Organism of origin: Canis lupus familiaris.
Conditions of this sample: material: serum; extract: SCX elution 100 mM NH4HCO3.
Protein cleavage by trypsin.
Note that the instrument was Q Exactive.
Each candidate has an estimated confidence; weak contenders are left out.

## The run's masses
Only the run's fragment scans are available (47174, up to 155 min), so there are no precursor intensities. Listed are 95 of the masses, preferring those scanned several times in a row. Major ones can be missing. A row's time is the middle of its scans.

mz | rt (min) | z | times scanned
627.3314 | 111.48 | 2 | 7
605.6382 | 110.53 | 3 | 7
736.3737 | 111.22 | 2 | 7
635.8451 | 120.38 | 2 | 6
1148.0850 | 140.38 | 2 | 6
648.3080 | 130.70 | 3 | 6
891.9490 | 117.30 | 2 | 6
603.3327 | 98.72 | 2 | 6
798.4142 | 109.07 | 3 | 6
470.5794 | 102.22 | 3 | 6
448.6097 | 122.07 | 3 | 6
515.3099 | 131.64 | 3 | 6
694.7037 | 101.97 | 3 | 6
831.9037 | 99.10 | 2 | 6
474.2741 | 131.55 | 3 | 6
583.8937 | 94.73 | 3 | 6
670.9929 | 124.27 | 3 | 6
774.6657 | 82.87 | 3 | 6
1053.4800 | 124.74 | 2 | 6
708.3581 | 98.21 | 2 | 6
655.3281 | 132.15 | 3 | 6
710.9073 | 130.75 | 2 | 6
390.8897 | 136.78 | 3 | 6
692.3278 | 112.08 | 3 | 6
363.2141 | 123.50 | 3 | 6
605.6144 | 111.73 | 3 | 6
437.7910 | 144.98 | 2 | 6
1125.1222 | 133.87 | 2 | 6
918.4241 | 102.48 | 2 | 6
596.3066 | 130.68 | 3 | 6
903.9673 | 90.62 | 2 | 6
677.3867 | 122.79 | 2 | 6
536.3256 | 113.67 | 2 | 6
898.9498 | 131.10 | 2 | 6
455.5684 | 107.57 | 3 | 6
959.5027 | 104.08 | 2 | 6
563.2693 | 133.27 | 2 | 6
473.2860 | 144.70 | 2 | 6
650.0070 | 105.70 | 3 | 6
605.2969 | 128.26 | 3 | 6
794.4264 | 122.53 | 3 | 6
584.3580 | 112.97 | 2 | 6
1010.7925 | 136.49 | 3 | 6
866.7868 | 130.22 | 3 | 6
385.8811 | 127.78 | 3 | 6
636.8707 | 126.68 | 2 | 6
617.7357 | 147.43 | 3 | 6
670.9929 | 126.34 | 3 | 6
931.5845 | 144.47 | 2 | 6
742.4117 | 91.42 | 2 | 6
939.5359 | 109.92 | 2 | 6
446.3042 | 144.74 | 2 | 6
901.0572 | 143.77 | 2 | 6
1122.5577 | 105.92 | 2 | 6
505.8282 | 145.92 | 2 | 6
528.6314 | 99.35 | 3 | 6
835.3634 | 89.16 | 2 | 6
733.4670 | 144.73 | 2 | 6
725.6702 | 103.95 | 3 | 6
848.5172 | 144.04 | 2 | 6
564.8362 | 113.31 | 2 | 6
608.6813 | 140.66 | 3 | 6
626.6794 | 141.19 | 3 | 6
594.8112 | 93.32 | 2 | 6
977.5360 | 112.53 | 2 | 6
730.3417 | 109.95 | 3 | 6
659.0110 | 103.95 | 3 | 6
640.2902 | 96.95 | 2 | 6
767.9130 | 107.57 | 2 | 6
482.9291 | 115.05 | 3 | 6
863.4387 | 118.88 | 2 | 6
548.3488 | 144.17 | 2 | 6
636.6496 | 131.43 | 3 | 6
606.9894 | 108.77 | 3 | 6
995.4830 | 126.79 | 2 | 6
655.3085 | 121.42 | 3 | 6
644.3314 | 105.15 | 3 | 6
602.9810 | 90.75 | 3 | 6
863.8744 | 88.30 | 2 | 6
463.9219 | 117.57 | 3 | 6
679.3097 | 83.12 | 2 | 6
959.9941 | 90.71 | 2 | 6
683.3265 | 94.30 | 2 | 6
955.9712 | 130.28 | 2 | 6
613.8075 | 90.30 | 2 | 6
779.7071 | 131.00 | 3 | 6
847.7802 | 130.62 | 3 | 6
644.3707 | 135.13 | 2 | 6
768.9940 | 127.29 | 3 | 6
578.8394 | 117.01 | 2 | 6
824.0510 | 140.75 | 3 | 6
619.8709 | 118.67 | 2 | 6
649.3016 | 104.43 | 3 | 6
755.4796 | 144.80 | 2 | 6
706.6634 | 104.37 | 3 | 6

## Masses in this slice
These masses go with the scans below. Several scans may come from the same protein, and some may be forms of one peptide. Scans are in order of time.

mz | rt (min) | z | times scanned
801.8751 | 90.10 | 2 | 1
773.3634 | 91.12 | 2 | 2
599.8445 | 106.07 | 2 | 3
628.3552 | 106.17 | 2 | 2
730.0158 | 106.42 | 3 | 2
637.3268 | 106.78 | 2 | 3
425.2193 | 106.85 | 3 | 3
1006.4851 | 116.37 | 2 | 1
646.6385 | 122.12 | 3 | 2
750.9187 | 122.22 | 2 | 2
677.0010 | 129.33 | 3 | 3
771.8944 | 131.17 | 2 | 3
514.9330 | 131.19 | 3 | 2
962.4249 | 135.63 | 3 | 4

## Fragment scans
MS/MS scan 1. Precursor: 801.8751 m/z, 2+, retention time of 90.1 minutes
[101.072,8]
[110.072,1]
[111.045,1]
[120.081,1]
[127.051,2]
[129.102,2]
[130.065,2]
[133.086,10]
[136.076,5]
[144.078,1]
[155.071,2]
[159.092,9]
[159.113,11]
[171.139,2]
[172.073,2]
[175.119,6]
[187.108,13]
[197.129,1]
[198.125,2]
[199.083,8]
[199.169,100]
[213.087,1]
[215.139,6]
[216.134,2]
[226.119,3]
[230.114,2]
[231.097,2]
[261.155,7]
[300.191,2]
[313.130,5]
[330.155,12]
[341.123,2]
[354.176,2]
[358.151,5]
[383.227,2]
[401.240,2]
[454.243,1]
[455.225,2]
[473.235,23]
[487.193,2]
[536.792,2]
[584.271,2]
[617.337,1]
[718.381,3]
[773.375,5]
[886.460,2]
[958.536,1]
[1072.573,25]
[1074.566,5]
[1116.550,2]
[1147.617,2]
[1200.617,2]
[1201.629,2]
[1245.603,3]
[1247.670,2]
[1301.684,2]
Top candidate: (+57.02)-NWETEITAQPDGGK, probability 90%
Source protein: C-type lectin domain family 3 member B (CLEC3B, A0A8C0N269)
Fragment annotation: 101.07 immonium Q, 129.10 y1-H2O+, 144.08 a1+, 159.09 immonium W, 172.07 b1+, 187.11 y2-NH3+, 261.16 y3+, 330.16 a2+, 341.12 b2-NH3+, 358.15 b2+, 455.23 y5-H2O+, 473.24 y5+, 487.19 b3+, 584.27 y6-NH3+, 773.38 y8+, 886.46 y9+, 1116.55 y11+, 1245.60 y12+

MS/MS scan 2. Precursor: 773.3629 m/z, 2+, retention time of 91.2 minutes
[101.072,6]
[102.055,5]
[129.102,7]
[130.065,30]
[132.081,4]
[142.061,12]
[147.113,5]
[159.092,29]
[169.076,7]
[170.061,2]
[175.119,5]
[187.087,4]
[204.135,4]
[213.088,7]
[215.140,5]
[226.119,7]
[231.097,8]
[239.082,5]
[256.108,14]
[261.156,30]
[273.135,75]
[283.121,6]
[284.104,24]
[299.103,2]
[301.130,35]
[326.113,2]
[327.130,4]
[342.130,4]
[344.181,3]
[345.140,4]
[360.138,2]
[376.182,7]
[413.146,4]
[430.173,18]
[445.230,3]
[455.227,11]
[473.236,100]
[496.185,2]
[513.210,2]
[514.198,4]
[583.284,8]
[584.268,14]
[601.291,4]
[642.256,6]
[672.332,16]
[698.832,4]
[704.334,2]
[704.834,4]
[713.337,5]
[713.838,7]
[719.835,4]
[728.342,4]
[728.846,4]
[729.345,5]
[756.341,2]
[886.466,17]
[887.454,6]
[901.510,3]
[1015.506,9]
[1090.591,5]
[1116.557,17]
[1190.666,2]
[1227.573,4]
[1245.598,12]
Compared with scan 1, the neutral mass is about 57.02 Da lighter. Recurring here: that scan's y3+, y5+, y9+, y11+ and y12+. Moved by the same mass: that scan's b2+ to 301.13, b3+ to 430.17.
Top candidate: NWETEITAQPDGGK, probability 98%
Source protein: C-type lectin domain family 3 member B (CLEC3B, A0A8C0N269)
Fragment annotation: 101.07 immonium Q, 102.06 immonium E, 129.10 y1-H2O+, 147.11 y1+, 159.09 immonium W, 204.14 y2+, 213.09 int. PD, 215.14 int. IT, 226.12 int. QP, 231.10 int. ET, 261.16 y3+, 273.14 a2+, 283.12 b2-H2O+, 284.10 b2-NH3+, 301.13 b2+, 327.13 int. PDGG, 342.13 int. ETE-H2O, 344.18 int. TEI, 360.14 int. ETE, 376.18 y4+, 413.15 b3-NH3+, 430.17 b3+, 445.23 int. TEIT, 455.23 y5-H2O+, 473.24 y5+, 513.21 b4-H2O+, 514.20 b4-NH3+, 583.28 y6-H2O+, 584.27 y6-NH3+, 601.29 y6+, 642.26 b5-H2O+, 672.33 y7+, 886.47 y9+, 1015.51 y10+, 1116.56 y11+, 1245.60 y12+

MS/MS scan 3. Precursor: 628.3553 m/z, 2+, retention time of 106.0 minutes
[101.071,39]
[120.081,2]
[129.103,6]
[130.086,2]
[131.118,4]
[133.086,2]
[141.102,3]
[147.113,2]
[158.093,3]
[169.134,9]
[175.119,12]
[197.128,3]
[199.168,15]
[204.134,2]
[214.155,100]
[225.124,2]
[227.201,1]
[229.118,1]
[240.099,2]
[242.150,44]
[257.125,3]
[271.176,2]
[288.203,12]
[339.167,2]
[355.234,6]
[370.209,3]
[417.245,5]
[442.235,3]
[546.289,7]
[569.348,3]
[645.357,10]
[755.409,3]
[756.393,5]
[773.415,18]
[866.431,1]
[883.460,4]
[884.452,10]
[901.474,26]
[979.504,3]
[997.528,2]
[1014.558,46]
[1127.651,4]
Top candidate: (+57.02)-ALLQQVEELR, probability 80%
Source protein: Apolipoprotein A-IV (APOA4, E2RE76), if the peptide is right
Fragment annotation: 101.07 a1+, 158.09 y1-NH3+, 175.12 y1+, 214.16 a2+, 229.12 int. VE, 242.15 b2+, 257.13 int. QQ, 271.18 y2-NH3+, 288.20 y2+, 355.23 b3+, 370.21 int. LQQ, 417.25 y3+, 442.24 y7-H2O++, 546.29 y4+, 645.36 y5+, 755.41 y6-H2O+, 756.39 y6-NH3+, 773.42 y6+, 883.46 y7-H2O+, 884.45 y7-NH3+, 901.47 y7+, 997.53 y8-NH3+, 1014.56 y8+, 1127.65 y9+

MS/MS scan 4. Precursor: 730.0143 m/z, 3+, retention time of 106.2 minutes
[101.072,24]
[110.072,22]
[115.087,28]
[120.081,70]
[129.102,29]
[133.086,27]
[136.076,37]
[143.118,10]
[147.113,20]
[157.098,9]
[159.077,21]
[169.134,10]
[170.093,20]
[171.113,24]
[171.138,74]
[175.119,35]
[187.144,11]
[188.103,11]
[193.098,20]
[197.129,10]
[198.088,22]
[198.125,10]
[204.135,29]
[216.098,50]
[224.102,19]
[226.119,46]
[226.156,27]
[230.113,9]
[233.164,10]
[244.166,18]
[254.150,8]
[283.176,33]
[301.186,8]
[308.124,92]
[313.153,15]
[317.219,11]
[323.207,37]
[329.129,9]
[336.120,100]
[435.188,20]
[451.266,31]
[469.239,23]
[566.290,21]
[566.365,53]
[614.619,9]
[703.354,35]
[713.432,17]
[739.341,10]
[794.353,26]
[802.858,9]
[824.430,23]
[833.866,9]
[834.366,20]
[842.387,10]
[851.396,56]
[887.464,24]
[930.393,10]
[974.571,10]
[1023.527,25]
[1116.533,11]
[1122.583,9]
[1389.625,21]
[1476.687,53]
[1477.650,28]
Top candidate: GGTLGTPQSGSENDALHDYLR, probability 99%
Source protein: C-type lectin domain family 3 member B (CLEC3B, A0A8C0N269)
Fragment annotation: 101.07 immonium Q, 110.07 immonium H, 136.08 immonium Y, 175.12 y1+, 188.10 a3+, 198.09 b3-H2O+, 216.10 b3+, 313.15 int. PQS, 451.27 y3+, 469.24 b6-H2O+, 566.29 y4+, 703.35 y5+, 794.35 y14-NH3++, 802.86 y14++, 842.39 y15-H2O++, 851.40 y15++, 887.46 y7+, 1116.53 y9+, 1389.63 y12+, 1476.69 y13+

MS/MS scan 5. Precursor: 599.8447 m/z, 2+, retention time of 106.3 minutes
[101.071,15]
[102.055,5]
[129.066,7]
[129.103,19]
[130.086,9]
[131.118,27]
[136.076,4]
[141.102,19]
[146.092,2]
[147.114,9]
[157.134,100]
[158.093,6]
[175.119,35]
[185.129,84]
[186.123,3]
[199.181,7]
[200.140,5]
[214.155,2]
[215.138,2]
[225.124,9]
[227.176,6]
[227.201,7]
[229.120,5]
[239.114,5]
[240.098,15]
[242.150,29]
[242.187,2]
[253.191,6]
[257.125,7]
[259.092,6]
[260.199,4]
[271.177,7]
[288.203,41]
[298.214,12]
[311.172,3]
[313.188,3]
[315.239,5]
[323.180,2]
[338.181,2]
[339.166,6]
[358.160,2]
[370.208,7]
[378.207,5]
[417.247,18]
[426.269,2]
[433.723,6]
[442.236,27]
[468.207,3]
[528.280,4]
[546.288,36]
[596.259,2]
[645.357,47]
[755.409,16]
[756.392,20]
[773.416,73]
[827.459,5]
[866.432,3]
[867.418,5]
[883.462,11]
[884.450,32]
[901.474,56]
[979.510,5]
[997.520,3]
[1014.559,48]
Top candidate: ALLQQVEELR, probability 99%
Source protein: Apolipoprotein A-IV (APOA4, E2RE76)
Fragment annotation: 101.07 immonium Q, 102.06 immonium E, 157.13 a2+, 158.09 y1-NH3+, 175.12 y1+, 185.13 b2+, 199.18 int. LL-CO, 214.16 int. LQ-CO, 227.18 int. LL, 229.12 int. VE, 242.15 int. LQ, 257.13 int. QQ, 259.09 int. EE, 271.18 y2-NH3+, 288.20 y2+, 298.21 b3+, 323.18 y5++, 358.16 int. VEE, 370.21 int. LQQ, 378.21 y6-H2O++, 417.25 y3+, 426.27 b4+, 442.24 y7-H2O++, 528.28 y4-H2O+, 546.29 y4+, 645.36 y5+, 755.41 y6-H2O+, 756.39 y6-NH3+, 773.42 y6+, 883.46 y7-H2O+, 884.45 y7-NH3+, 901.47 y7+, 1014.56 y8+

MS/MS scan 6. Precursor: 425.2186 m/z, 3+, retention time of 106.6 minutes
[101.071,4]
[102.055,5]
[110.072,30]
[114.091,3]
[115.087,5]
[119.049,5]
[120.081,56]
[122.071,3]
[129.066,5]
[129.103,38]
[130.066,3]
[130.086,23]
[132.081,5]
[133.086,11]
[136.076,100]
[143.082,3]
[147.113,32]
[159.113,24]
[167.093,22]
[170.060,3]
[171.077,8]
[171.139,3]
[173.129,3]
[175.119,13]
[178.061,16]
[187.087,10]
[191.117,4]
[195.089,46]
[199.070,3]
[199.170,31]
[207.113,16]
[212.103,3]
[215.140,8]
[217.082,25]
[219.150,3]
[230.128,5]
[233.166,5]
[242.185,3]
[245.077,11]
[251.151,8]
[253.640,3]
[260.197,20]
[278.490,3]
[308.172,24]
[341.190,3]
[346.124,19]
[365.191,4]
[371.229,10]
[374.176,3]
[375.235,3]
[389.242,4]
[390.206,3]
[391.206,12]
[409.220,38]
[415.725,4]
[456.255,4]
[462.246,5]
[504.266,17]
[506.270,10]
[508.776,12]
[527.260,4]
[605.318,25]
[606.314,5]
Top candidate: GHLTPYTDELK, probability 99%
Source protein: Apolipoprotein A-IV (APOA4, E2RE76)
Fragment annotation: 102.06 immonium E, 110.07 immonium H, 129.10 y1-H2O+, 130.09 y1-NH3+, 136.08 immonium Y, 147.11 y1+, 167.09 a2+, 195.09 b2+, 199.07 int. TD-H2O, 215.14 int. LT, 217.08 int. TD, 242.19 y2-H2O+, 245.08 int. DE, 251.15 int. HL, 253.64 b5++, 260.20 y2+, 308.17 b3+, 346.12 int. TDE, 371.23 y3-H2O+, 389.24 y3+, 391.21 b4-H2O+, 409.22 b4+, 504.27 y4+, 506.27 b5+, 605.32 y5+

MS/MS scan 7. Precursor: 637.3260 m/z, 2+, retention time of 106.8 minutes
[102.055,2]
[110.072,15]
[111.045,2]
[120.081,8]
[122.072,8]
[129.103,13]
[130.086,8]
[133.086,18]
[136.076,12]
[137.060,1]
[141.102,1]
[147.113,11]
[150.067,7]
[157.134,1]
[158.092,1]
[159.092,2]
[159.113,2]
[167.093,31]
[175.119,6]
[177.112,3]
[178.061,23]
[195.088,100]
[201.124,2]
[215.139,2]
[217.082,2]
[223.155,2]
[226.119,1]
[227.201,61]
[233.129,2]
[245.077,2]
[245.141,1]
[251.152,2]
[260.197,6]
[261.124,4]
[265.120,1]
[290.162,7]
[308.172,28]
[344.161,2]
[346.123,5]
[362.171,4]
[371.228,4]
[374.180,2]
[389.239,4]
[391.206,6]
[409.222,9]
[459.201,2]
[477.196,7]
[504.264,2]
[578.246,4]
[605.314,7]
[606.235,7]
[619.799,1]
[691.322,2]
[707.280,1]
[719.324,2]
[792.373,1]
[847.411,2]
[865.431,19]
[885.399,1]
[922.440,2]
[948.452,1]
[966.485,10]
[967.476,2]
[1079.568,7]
The same neutral mass as scan 6, in a different charge state and at about the same time. The peaks in common include that scan's b2+, b3+, b4+, y1+, y2+, y3+, y4+ and y5+.
Top candidate: GHLTPYTDELK, probability 99%
Source protein: Apolipoprotein A-IV (APOA4, E2RE76)
Fragment annotation: 102.06 immonium E, 110.07 immonium H, 129.10 y1-H2O+, 130.09 y1-NH3+, 136.08 immonium Y, 147.11 y1+, 167.09 a2+, 195.09 b2+, 215.14 int. LT, 217.08 int. TD, 223.16 int. HL-CO, 233.13 int. PY-CO, 245.08 int. DE, 251.15 int. HL, 260.20 y2+, 261.12 int. PY, 265.12 int. YT, 290.16 b3-H2O+, 308.17 b3+, 344.16 int. TPY-H2O, 346.12 int. TDE, 362.17 int. TPY, 371.23 y3-H2O+, 389.24 y3+, 391.21 b4-H2O+, 409.22 b4+, 477.20 int. PYTD, 504.26 y4+, 605.31 y5+, 719.32 int. PYTDEL, 847.41 y7-H2O+, 865.43 y7+, 966.49 y8+, 1079.57 y9+

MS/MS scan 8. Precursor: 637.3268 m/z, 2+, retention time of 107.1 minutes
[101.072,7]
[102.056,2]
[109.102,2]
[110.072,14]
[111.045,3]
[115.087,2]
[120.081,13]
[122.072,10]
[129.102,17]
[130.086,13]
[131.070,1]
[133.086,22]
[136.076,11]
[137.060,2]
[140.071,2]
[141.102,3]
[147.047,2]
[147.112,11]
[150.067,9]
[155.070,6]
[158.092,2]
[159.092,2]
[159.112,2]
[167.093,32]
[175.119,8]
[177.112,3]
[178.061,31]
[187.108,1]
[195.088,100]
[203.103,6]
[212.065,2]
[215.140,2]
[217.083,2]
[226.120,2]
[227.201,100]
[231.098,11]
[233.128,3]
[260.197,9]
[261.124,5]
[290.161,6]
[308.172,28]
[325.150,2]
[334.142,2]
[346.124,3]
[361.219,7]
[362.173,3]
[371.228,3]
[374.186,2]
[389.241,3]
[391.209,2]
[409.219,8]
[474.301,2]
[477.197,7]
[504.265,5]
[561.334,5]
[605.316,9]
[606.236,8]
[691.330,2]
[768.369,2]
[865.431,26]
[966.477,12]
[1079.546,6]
The same precursor as scan 7 and at about the same time. Recurring here: scan 7's b4+, y1+, y2+, y3+, y4+, y5+, y7+ and y8+.
Top candidate: GHLTPYTDELK, probability 99%
Source protein: Apolipoprotein A-IV (APOA4, E2RE76)
Fragment annotation: 102.06 immonium E, 110.07 immonium H, 129.10 y1-H2O+, 130.09 y1-NH3+, 136.08 immonium Y, 147.11 y1+, 167.09 a2+, 195.09 b2+, 215.14 int. LT, 217.08 int. TD, 233.13 int. PY-CO, 260.20 y2+, 261.12 int. PY, 290.16 b3-H2O+, 308.17 b3+, 346.12 int. TDE, 362.17 int. TPY, 371.23 y3-H2O+, 389.24 y3+, 391.21 b4-H2O+, 409.22 b4+, 477.20 int. PYTD, 504.27 y4+, 605.32 y5+, 606.24 int. PYTDE, 768.37 y6+, 865.43 y7+, 966.48 y8+

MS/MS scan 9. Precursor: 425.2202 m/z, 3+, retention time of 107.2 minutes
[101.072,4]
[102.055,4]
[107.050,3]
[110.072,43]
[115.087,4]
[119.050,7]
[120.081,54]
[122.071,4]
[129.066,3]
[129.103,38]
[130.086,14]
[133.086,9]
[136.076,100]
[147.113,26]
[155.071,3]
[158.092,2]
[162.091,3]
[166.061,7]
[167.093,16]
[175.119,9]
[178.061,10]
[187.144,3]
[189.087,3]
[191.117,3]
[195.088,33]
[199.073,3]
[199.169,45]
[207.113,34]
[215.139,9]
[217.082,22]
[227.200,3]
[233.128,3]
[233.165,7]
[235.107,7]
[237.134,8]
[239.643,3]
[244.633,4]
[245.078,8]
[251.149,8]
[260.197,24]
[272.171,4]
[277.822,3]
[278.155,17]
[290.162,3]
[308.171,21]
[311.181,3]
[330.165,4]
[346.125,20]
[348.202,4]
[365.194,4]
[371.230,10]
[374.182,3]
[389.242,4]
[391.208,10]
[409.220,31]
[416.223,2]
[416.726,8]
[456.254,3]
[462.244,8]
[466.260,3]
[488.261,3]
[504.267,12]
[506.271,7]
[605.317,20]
Same neutral mass as scan 8, in a different charge state and at about the same time. Recurring here: scan 8's b2+, b3+, b4+, y1+, y2+, y3+, y4+ and y5+.
Top candidate: GHLTPYTDELK, probability 99%
Source protein: Apolipoprotein A-IV (APOA4, E2RE76)
Fragment annotation: 102.06 immonium E, 110.07 immonium H, 129.10 y1-H2O+, 130.09 y1-NH3+, 136.08 immonium Y, 147.11 y1+, 167.09 a2+, 187.14 int. LT-CO, 189.09 int. TD-CO, 195.09 b2+, 199.07 int. TD-H2O, 215.14 int. LT, 217.08 int. TD, 244.63 b5-H2O++, 245.08 int. DE, 251.15 int. HL, 260.20 y2+, 290.16 b3-H2O+, 308.17 b3+, 346.13 int. TDE, 371.23 y3-H2O+, 389.24 y3+, 391.21 b4-H2O+, 409.22 b4+, 488.26 b5-H2O+, 504.27 y4+, 506.27 b5+, 605.32 y5+

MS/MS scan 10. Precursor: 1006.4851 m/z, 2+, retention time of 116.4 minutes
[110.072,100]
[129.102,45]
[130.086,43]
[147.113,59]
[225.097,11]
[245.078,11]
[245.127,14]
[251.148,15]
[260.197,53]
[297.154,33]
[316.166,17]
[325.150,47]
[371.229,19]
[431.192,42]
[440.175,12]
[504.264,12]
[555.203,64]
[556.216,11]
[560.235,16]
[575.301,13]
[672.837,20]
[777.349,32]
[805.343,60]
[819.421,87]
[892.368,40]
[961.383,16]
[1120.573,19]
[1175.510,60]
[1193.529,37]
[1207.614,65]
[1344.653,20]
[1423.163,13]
Top candidate: (-17.03)-QNVDDLHSSLTPFADELK, probability 99%
Source protein: Apolipoprotein A-IV (APOA4, E2RE76)
Fragment annotation: 110.07 immonium H, 129.10 y1-H2O+, 130.09 y1-NH3+, 147.11 y1+, 225.10 int. HS, 245.08 int. DE, 245.13 int. PF, 251.15 int. LH, 260.20 y2+, 297.15 a3+, 316.17 int. PFA, 325.15 b3+, 371.23 y3-H2O+, 431.19 int. PFAD, 440.18 b4+, 504.26 y4+, 555.20 b5+, 560.24 int. PFADE, 575.30 y5+, 672.84 y12++, 777.35 a7+, 805.34 b7+, 819.42 y7+, 892.37 b8+, 961.38 b9-H2O+, 1120.57 y10+, 1175.51 b11-H2O+, 1193.53 b11+, 1207.61 y11+, 1344.65 y12+

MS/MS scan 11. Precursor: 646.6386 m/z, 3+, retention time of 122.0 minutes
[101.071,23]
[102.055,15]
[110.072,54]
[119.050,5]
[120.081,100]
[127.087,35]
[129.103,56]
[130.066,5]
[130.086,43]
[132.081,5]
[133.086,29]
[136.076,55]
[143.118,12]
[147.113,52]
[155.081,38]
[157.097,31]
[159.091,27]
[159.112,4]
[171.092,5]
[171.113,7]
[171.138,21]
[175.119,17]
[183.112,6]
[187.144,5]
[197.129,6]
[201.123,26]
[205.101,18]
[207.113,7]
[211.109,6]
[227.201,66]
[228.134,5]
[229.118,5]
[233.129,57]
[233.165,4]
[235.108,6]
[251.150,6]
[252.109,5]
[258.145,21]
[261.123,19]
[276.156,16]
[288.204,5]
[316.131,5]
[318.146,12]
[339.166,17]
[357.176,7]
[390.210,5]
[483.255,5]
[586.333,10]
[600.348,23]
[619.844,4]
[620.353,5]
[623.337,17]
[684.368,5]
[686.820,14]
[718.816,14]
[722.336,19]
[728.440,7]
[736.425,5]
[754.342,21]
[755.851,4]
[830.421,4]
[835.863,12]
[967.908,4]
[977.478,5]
Top candidate: LGPYAGDM(+15.99)EDHLSFLEK, probability 98%
Source protein: Apolipoprotein A-IV (APOA4, E2RE76)
Fragment annotation: 102.06 immonium E, 110.07 immonium H, 120.08 immonium F, 129.10 y1-H2O+, 130.07 y2-NH3++, 130.09 y1-NH3+, 136.08 immonium Y, 143.12 a2+, 147.11 y1+, 171.11 b2+, 258.15 y2-H2O+, 276.16 y2+, 318.15 int. GPY, 623.34 y5+, 686.82 y12-CH4SO++, 718.82 y12++, 736.43 y6+, 754.34 y13++

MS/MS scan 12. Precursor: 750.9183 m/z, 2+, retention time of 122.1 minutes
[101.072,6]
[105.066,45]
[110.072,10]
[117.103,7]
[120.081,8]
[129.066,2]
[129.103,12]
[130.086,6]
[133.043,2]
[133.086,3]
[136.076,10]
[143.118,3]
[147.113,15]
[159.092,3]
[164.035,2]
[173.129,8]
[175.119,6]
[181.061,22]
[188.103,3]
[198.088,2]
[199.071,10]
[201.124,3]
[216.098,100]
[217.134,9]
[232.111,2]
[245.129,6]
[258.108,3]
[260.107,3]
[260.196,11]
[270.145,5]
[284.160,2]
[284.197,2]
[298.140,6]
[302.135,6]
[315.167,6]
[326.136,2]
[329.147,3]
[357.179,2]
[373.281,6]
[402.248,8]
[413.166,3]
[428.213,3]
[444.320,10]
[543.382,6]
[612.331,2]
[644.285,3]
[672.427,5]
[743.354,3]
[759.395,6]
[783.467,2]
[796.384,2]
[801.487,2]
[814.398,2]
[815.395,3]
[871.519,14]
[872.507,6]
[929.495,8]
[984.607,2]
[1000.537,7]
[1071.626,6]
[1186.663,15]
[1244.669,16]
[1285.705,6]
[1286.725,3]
Top candidate: SQVDSLAQEVALLK, probability 99%
Source protein: C-type lectin domain family 3 member B (CLEC3B, A0A8C0N269)
Fragment annotation: 101.07 immonium Q, 129.10 y1-H2O+, 130.09 y1-NH3+, 147.11 y1+, 173.13 int. SL-CO, 188.10 a2+, 198.09 b2-H2O+, 199.07 b2-NH3+, 201.12 int. SL, 216.10 b2+, 258.11 int. QE, 260.20 y2+, 284.20 int. VAL, 298.14 b3-NH3+, 302.14 int. VDS, 315.17 b3+, 329.15 int. AQE, 357.18 int. QEV, 373.28 y3+, 413.17 b4-NH3+, 428.21 int. AQEV, 444.32 y4+, 543.38 y5+, 672.43 y6+, 783.47 y7-NH3+, 871.52 y8+, 984.61 y9+, 1071.63 y10+, 1186.66 y11+

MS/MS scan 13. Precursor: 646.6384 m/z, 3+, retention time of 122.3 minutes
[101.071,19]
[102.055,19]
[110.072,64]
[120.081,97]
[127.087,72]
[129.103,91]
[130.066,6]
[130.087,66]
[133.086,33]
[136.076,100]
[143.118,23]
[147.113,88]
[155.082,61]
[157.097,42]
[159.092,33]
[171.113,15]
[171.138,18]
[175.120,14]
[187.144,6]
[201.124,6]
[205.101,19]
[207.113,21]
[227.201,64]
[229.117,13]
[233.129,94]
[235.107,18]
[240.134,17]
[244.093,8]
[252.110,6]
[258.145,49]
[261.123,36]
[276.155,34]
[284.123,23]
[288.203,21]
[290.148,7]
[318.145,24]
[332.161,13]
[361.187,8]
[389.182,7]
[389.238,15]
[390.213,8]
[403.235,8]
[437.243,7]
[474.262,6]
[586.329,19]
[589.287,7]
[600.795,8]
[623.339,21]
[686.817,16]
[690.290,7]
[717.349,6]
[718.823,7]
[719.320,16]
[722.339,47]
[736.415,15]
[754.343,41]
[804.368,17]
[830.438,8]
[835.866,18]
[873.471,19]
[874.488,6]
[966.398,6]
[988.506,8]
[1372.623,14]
Same precursor as scan 11 and at about the same time. Shared peaks include scan 11's b2+, y1+, y2+, y5+, y6+, y12++ and y13++.
Top candidate: LGPYAGDM(+15.99)EDHLSFLEK, probability 99%
Source protein: Apolipoprotein A-IV (APOA4, E2RE76)
Fragment annotation: 102.06 immonium E, 110.07 immonium H, 120.08 immonium F, 127.09 int. GP-CO, 129.10 y1-H2O+, 130.07 y2-NH3++, 130.09 y1-NH3+, 136.08 immonium Y, 143.12 a2+, 147.11 y1+, 155.08 int. GP, 171.11 b2+, 201.12 int. LS, 207.11 int. YA-CO, 233.13 int. PY-CO, 235.11 int. YA, 244.09 int. AGD, 258.15 y2-H2O+, 261.12 int. PY, 276.16 y2+, 318.15 int. GPY, 332.16 int. PYA, 389.18 int. GPYA, 389.24 y3+, 437.24 y7++, 623.34 y5+, 686.82 y12-CH4SO++, 718.82 y12++, 722.34 y13-CH4SO++, 736.42 y6+, 754.34 y13++, 835.87 y14++, 873.47 y7+, 988.51 y8+

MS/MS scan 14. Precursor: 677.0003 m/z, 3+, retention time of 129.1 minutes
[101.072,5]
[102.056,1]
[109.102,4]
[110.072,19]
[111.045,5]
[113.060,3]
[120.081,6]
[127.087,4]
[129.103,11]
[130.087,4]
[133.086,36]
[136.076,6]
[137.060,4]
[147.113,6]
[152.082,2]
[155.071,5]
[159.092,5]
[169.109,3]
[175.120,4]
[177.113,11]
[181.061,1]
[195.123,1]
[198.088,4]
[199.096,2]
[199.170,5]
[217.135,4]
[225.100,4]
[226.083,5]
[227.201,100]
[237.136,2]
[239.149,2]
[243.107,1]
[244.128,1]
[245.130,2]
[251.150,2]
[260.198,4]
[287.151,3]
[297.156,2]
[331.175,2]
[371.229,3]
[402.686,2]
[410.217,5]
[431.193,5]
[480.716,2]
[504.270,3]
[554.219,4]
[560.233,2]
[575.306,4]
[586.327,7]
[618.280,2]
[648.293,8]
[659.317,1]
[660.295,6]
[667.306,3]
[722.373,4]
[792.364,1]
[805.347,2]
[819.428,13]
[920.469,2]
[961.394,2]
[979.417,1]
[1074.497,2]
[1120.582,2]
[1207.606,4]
Compared with scan 10, this peptide measures about 17.02 Da heavier. The peaks in common include scan 10's y1+, y2+, y4+, y5+, y7+, y10+ and y11+.
Top candidate: QNVDDLHSSLTPFADELK, probability 99%
Source protein: Apolipoprotein A-IV (APOA4, E2RE76)
Fragment annotation: 101.07 a1+, 102.06 immonium E, 110.07 immonium H, 120.08 immonium F, 129.10 y1-H2O+, 130.09 y1-NH3+, 147.11 y1+, 195.12 y3++, 225.10 b2-H2O+, 226.08 b2-NH3+, 243.11 b2+, 244.13 y4-NH3++, 260.20 y2+, 371.23 y3-H2O+, 402.69 b7-H2O++, 410.22 y7++, 431.19 int. PFAD, 504.27 y4+, 554.22 b5-H2O+, 560.23 int. PFADE, 575.31 y5+, 667.31 b6-H2O+, 722.37 y6+, 805.35 b7-NH3+, 819.43 y7+, 920.47 y8+, 979.42 b9-NH3+, 1120.58 y10+, 1207.61 y11+

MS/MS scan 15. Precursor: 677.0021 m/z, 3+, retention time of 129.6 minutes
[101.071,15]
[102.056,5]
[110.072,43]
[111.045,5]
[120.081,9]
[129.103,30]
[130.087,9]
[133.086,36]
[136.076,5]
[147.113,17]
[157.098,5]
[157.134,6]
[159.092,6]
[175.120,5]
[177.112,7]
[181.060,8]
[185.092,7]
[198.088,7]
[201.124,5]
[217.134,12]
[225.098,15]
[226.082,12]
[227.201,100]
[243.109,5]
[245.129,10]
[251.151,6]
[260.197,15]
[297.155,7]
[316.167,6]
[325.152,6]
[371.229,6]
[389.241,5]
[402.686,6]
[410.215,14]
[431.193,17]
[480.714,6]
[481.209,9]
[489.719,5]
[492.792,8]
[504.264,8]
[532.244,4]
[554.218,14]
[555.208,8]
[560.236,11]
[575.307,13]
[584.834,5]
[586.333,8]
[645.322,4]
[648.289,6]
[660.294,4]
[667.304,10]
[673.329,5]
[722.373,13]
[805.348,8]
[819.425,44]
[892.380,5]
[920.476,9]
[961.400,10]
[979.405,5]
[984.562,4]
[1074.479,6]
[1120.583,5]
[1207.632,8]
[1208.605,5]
The same precursor as scan 14. Recurring here: that scan's y4+, y5+, y6+, y7+, y7++, y8+, y10+ and y11+.
Top candidate: QNVDDLHSSLTPFADELK, probability 99%
Source protein: Apolipoprotein A-IV (APOA4, E2RE76)
Fragment annotation: 101.07 a1+, 102.06 immonium E, 110.07 immonium H, 120.08 immonium F, 129.10 y1-H2O+, 130.09 y1-NH3+, 147.11 y1+, 201.12 int. SL, 217.13 int. PF-CO, 225.10 b2-H2O+, 226.08 b2-NH3+, 243.11 b2+, 245.13 int. PF, 251.15 int. LH, 260.20 y2+, 316.17 int. PFA, 325.15 b3-NH3+, 371.23 y3-H2O+, 389.24 y3+, 402.69 b7-H2O++, 410.22 y7++, 431.19 int. PFAD, 489.72 b9-H2O++, 504.26 y4+, 554.22 b5-H2O+, 555.21 b5-NH3+, 560.24 int. PFADE, 575.31 y5+, 645.32 b12-H2O++, 667.30 b6-H2O+, 722.37 y6+, 805.35 b7-NH3+, 819.43 y7+, 892.38 b8-NH3+, 920.48 y8+, 979.41 b9-NH3+, 1120.58 y10+, 1207.63 y11+

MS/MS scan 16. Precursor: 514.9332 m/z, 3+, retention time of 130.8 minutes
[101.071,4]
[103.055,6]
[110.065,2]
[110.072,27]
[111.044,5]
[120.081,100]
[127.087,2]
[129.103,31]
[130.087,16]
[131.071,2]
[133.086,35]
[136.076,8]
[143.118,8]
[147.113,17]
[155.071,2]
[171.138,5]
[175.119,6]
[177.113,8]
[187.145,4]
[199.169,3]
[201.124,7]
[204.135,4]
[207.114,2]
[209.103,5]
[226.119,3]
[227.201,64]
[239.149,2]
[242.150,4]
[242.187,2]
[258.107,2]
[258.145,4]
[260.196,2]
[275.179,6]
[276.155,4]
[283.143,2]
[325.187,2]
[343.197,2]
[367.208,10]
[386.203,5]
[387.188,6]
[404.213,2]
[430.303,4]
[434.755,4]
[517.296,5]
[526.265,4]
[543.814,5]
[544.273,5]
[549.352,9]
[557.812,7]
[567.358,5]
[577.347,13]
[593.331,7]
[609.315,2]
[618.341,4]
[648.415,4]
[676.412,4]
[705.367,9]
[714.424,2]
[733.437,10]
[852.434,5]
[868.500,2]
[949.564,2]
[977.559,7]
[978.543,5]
Top candidate: DKVNSFFSTLQEK, probability 99%
Source protein: Apolipoprotein A-IV (APOA4, E2RE76)
Fragment annotation: 101.07 immonium Q, 120.08 immonium F, 129.10 y1-H2O+, 130.09 y1-NH3+, 147.11 y1+, 226.12 b2-H2O+, 258.15 y2-H2O+, 276.16 y2+, 325.19 b3-H2O+, 343.20 b3+, 386.20 y3-H2O+, 387.19 y3-NH3+, 404.21 y3+, 517.30 y4+, 526.27 b5-H2O+, 544.27 b5+, 618.34 y5+, 705.37 y6+, 852.43 y7+

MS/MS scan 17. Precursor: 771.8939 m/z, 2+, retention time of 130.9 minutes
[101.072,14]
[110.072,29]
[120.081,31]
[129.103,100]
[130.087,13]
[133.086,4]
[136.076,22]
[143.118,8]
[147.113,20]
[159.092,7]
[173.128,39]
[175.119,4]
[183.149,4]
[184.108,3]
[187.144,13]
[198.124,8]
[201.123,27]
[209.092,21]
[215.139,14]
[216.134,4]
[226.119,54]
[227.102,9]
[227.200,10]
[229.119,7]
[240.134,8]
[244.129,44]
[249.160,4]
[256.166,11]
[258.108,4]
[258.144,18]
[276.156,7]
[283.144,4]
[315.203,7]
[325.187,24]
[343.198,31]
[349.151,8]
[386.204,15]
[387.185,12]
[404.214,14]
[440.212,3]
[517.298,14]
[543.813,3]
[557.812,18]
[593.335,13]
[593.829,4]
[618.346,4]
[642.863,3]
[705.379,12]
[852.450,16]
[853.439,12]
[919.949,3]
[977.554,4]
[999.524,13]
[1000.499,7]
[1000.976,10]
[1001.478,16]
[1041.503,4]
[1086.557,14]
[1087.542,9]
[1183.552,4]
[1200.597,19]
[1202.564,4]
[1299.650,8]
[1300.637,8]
The same neutral mass as scan 16, at another charge and at about the same time. Recurring here: scan 16's b3+, y1+, y2+, y3+, y4+, y5+, y6+ and y7+.
Top candidate: DKVNSFFSTLQEK, probability 99%
Source protein: Apolipoprotein A-IV (APOA4, E2RE76)
Fragment annotation: 101.07 immonium Q, 120.08 immonium F, 129.10 y1-H2O+, 130.09 y1-NH3+, 147.11 y1+, 187.14 int. TL-CO, 215.14 int. TL, 216.13 a2+, 226.12 b2-H2O+, 227.10 b2-NH3+, 244.13 b2+, 258.11 int. QE, 258.14 y2-H2O+, 276.16 y2+, 315.20 a3+, 325.19 b3-H2O+, 343.20 b3+, 349.15 int. NSF, 386.20 y3-H2O+, 387.19 y3-NH3+, 404.21 y3+, 440.21 b4-NH3+, 517.30 y4+, 618.35 y5+, 705.38 y6+, 852.45 y7+, 999.52 y8+, 1086.56 y9+, 1200.60 y10+, 1299.65 y11+

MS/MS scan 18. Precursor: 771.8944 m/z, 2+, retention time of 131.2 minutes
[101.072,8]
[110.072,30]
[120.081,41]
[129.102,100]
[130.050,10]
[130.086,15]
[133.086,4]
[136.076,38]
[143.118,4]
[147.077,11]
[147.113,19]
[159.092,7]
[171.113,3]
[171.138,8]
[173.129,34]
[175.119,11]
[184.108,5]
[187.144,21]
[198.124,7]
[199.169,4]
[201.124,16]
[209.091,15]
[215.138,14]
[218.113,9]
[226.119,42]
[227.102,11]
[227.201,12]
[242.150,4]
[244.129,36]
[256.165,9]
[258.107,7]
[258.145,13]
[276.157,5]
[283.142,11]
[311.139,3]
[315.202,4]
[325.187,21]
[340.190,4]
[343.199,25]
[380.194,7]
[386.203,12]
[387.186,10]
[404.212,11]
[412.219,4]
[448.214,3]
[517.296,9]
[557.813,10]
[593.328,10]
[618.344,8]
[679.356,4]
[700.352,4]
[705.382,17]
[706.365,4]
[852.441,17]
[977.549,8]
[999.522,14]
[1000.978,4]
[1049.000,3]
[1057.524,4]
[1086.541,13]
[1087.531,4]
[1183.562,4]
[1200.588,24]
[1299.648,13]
Same precursor as scan 17 and at about the same time. Shared peaks include scan 17's y4+, y5+, y6+, y7+, y8+, y9+, y10+ and y11+.
Top candidate: DKVNSFFSTLQEK, probability 99%
Source protein: Apolipoprotein A-IV (APOA4, E2RE76)
Fragment annotation: 101.07 immonium Q, 120.08 immonium F, 129.10 y1-H2O+, 130.09 y1-NH3+, 147.11 y1+, 187.14 int. TL-CO, 215.14 int. TL, 226.12 b2-H2O+, 227.10 b2-NH3+, 242.15 int. LQ, 244.13 b2+, 258.11 int. QE, 258.15 y2-H2O+, 276.16 y2+, 315.20 a3+, 325.19 b3-H2O+, 343.20 b3+, 386.20 y3-H2O+, 387.19 y3-NH3+, 404.21 y3+, 517.30 y4+, 618.34 y5+, 705.38 y6+, 852.44 y7+, 999.52 y8+, 1086.54 y9+, 1183.56 y10-NH3+, 1200.59 y10+, 1299.65 y11+

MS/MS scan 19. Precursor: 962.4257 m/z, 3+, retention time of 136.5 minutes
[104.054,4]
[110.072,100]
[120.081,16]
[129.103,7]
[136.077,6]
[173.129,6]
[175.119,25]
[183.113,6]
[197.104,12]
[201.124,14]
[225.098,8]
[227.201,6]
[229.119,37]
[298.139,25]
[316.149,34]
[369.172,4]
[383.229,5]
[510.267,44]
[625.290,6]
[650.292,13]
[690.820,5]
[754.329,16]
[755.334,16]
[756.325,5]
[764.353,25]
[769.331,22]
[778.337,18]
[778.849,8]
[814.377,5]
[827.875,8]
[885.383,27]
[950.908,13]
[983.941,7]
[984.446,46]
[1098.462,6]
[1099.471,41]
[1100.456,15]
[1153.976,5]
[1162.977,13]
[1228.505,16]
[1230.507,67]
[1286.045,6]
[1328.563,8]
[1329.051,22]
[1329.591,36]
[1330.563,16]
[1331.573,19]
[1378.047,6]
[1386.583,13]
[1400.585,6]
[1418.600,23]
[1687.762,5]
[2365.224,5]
Top candidate: none found

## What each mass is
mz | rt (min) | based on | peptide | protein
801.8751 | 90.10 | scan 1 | (+57.02)-NWETEITAQPDGGK | CLEC3B
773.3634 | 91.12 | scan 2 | NWETEITAQPDGGK | CLEC3B
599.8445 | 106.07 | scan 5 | ALLQQVEELR | APOA4
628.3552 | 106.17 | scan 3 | (+57.02)-ALLQQVEELR (uncertain) | APOA4, if the peptide is right
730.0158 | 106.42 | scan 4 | GGTLGTPQSGSENDALHDYLR | CLEC3B
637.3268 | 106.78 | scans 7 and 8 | GHLTPYTDELK | APOA4
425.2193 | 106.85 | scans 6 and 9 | GHLTPYTDELK | APOA4
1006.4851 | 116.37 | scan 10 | (-17.03)-QNVDDLHSSLTPFADELK | APOA4
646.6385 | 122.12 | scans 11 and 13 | LGPYAGDM(+15.99)EDHLSFLEK | APOA4
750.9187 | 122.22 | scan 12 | SQVDSLAQEVALLK | CLEC3B
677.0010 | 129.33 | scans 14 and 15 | QNVDDLHSSLTPFADELK | APOA4
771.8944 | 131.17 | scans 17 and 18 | DKVNSFFSTLQEK | APOA4
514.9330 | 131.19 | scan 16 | DKVNSFFSTLQEK | APOA4
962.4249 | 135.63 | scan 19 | not assigned | -

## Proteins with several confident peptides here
- Scans 1, 2, 4 and 12: 3 peptides of C-type lectin domain family 3 member B (CLEC3B, A0A8C0N269). These scans cover residues 49-62, 102-122 and 156-169 of its 202 residues.
- Scans 5, 6, 7, 8, 9, 10, 11, 13, 14, 15, 16, 17 and 18: 5 peptides of Apolipoprotein A-IV (APOA4, E2RE76). These scans cover residues 164-181, 193-203, 311-320, 323-339 and 343-355 of its 378 residues. Scan 3 may belong here too.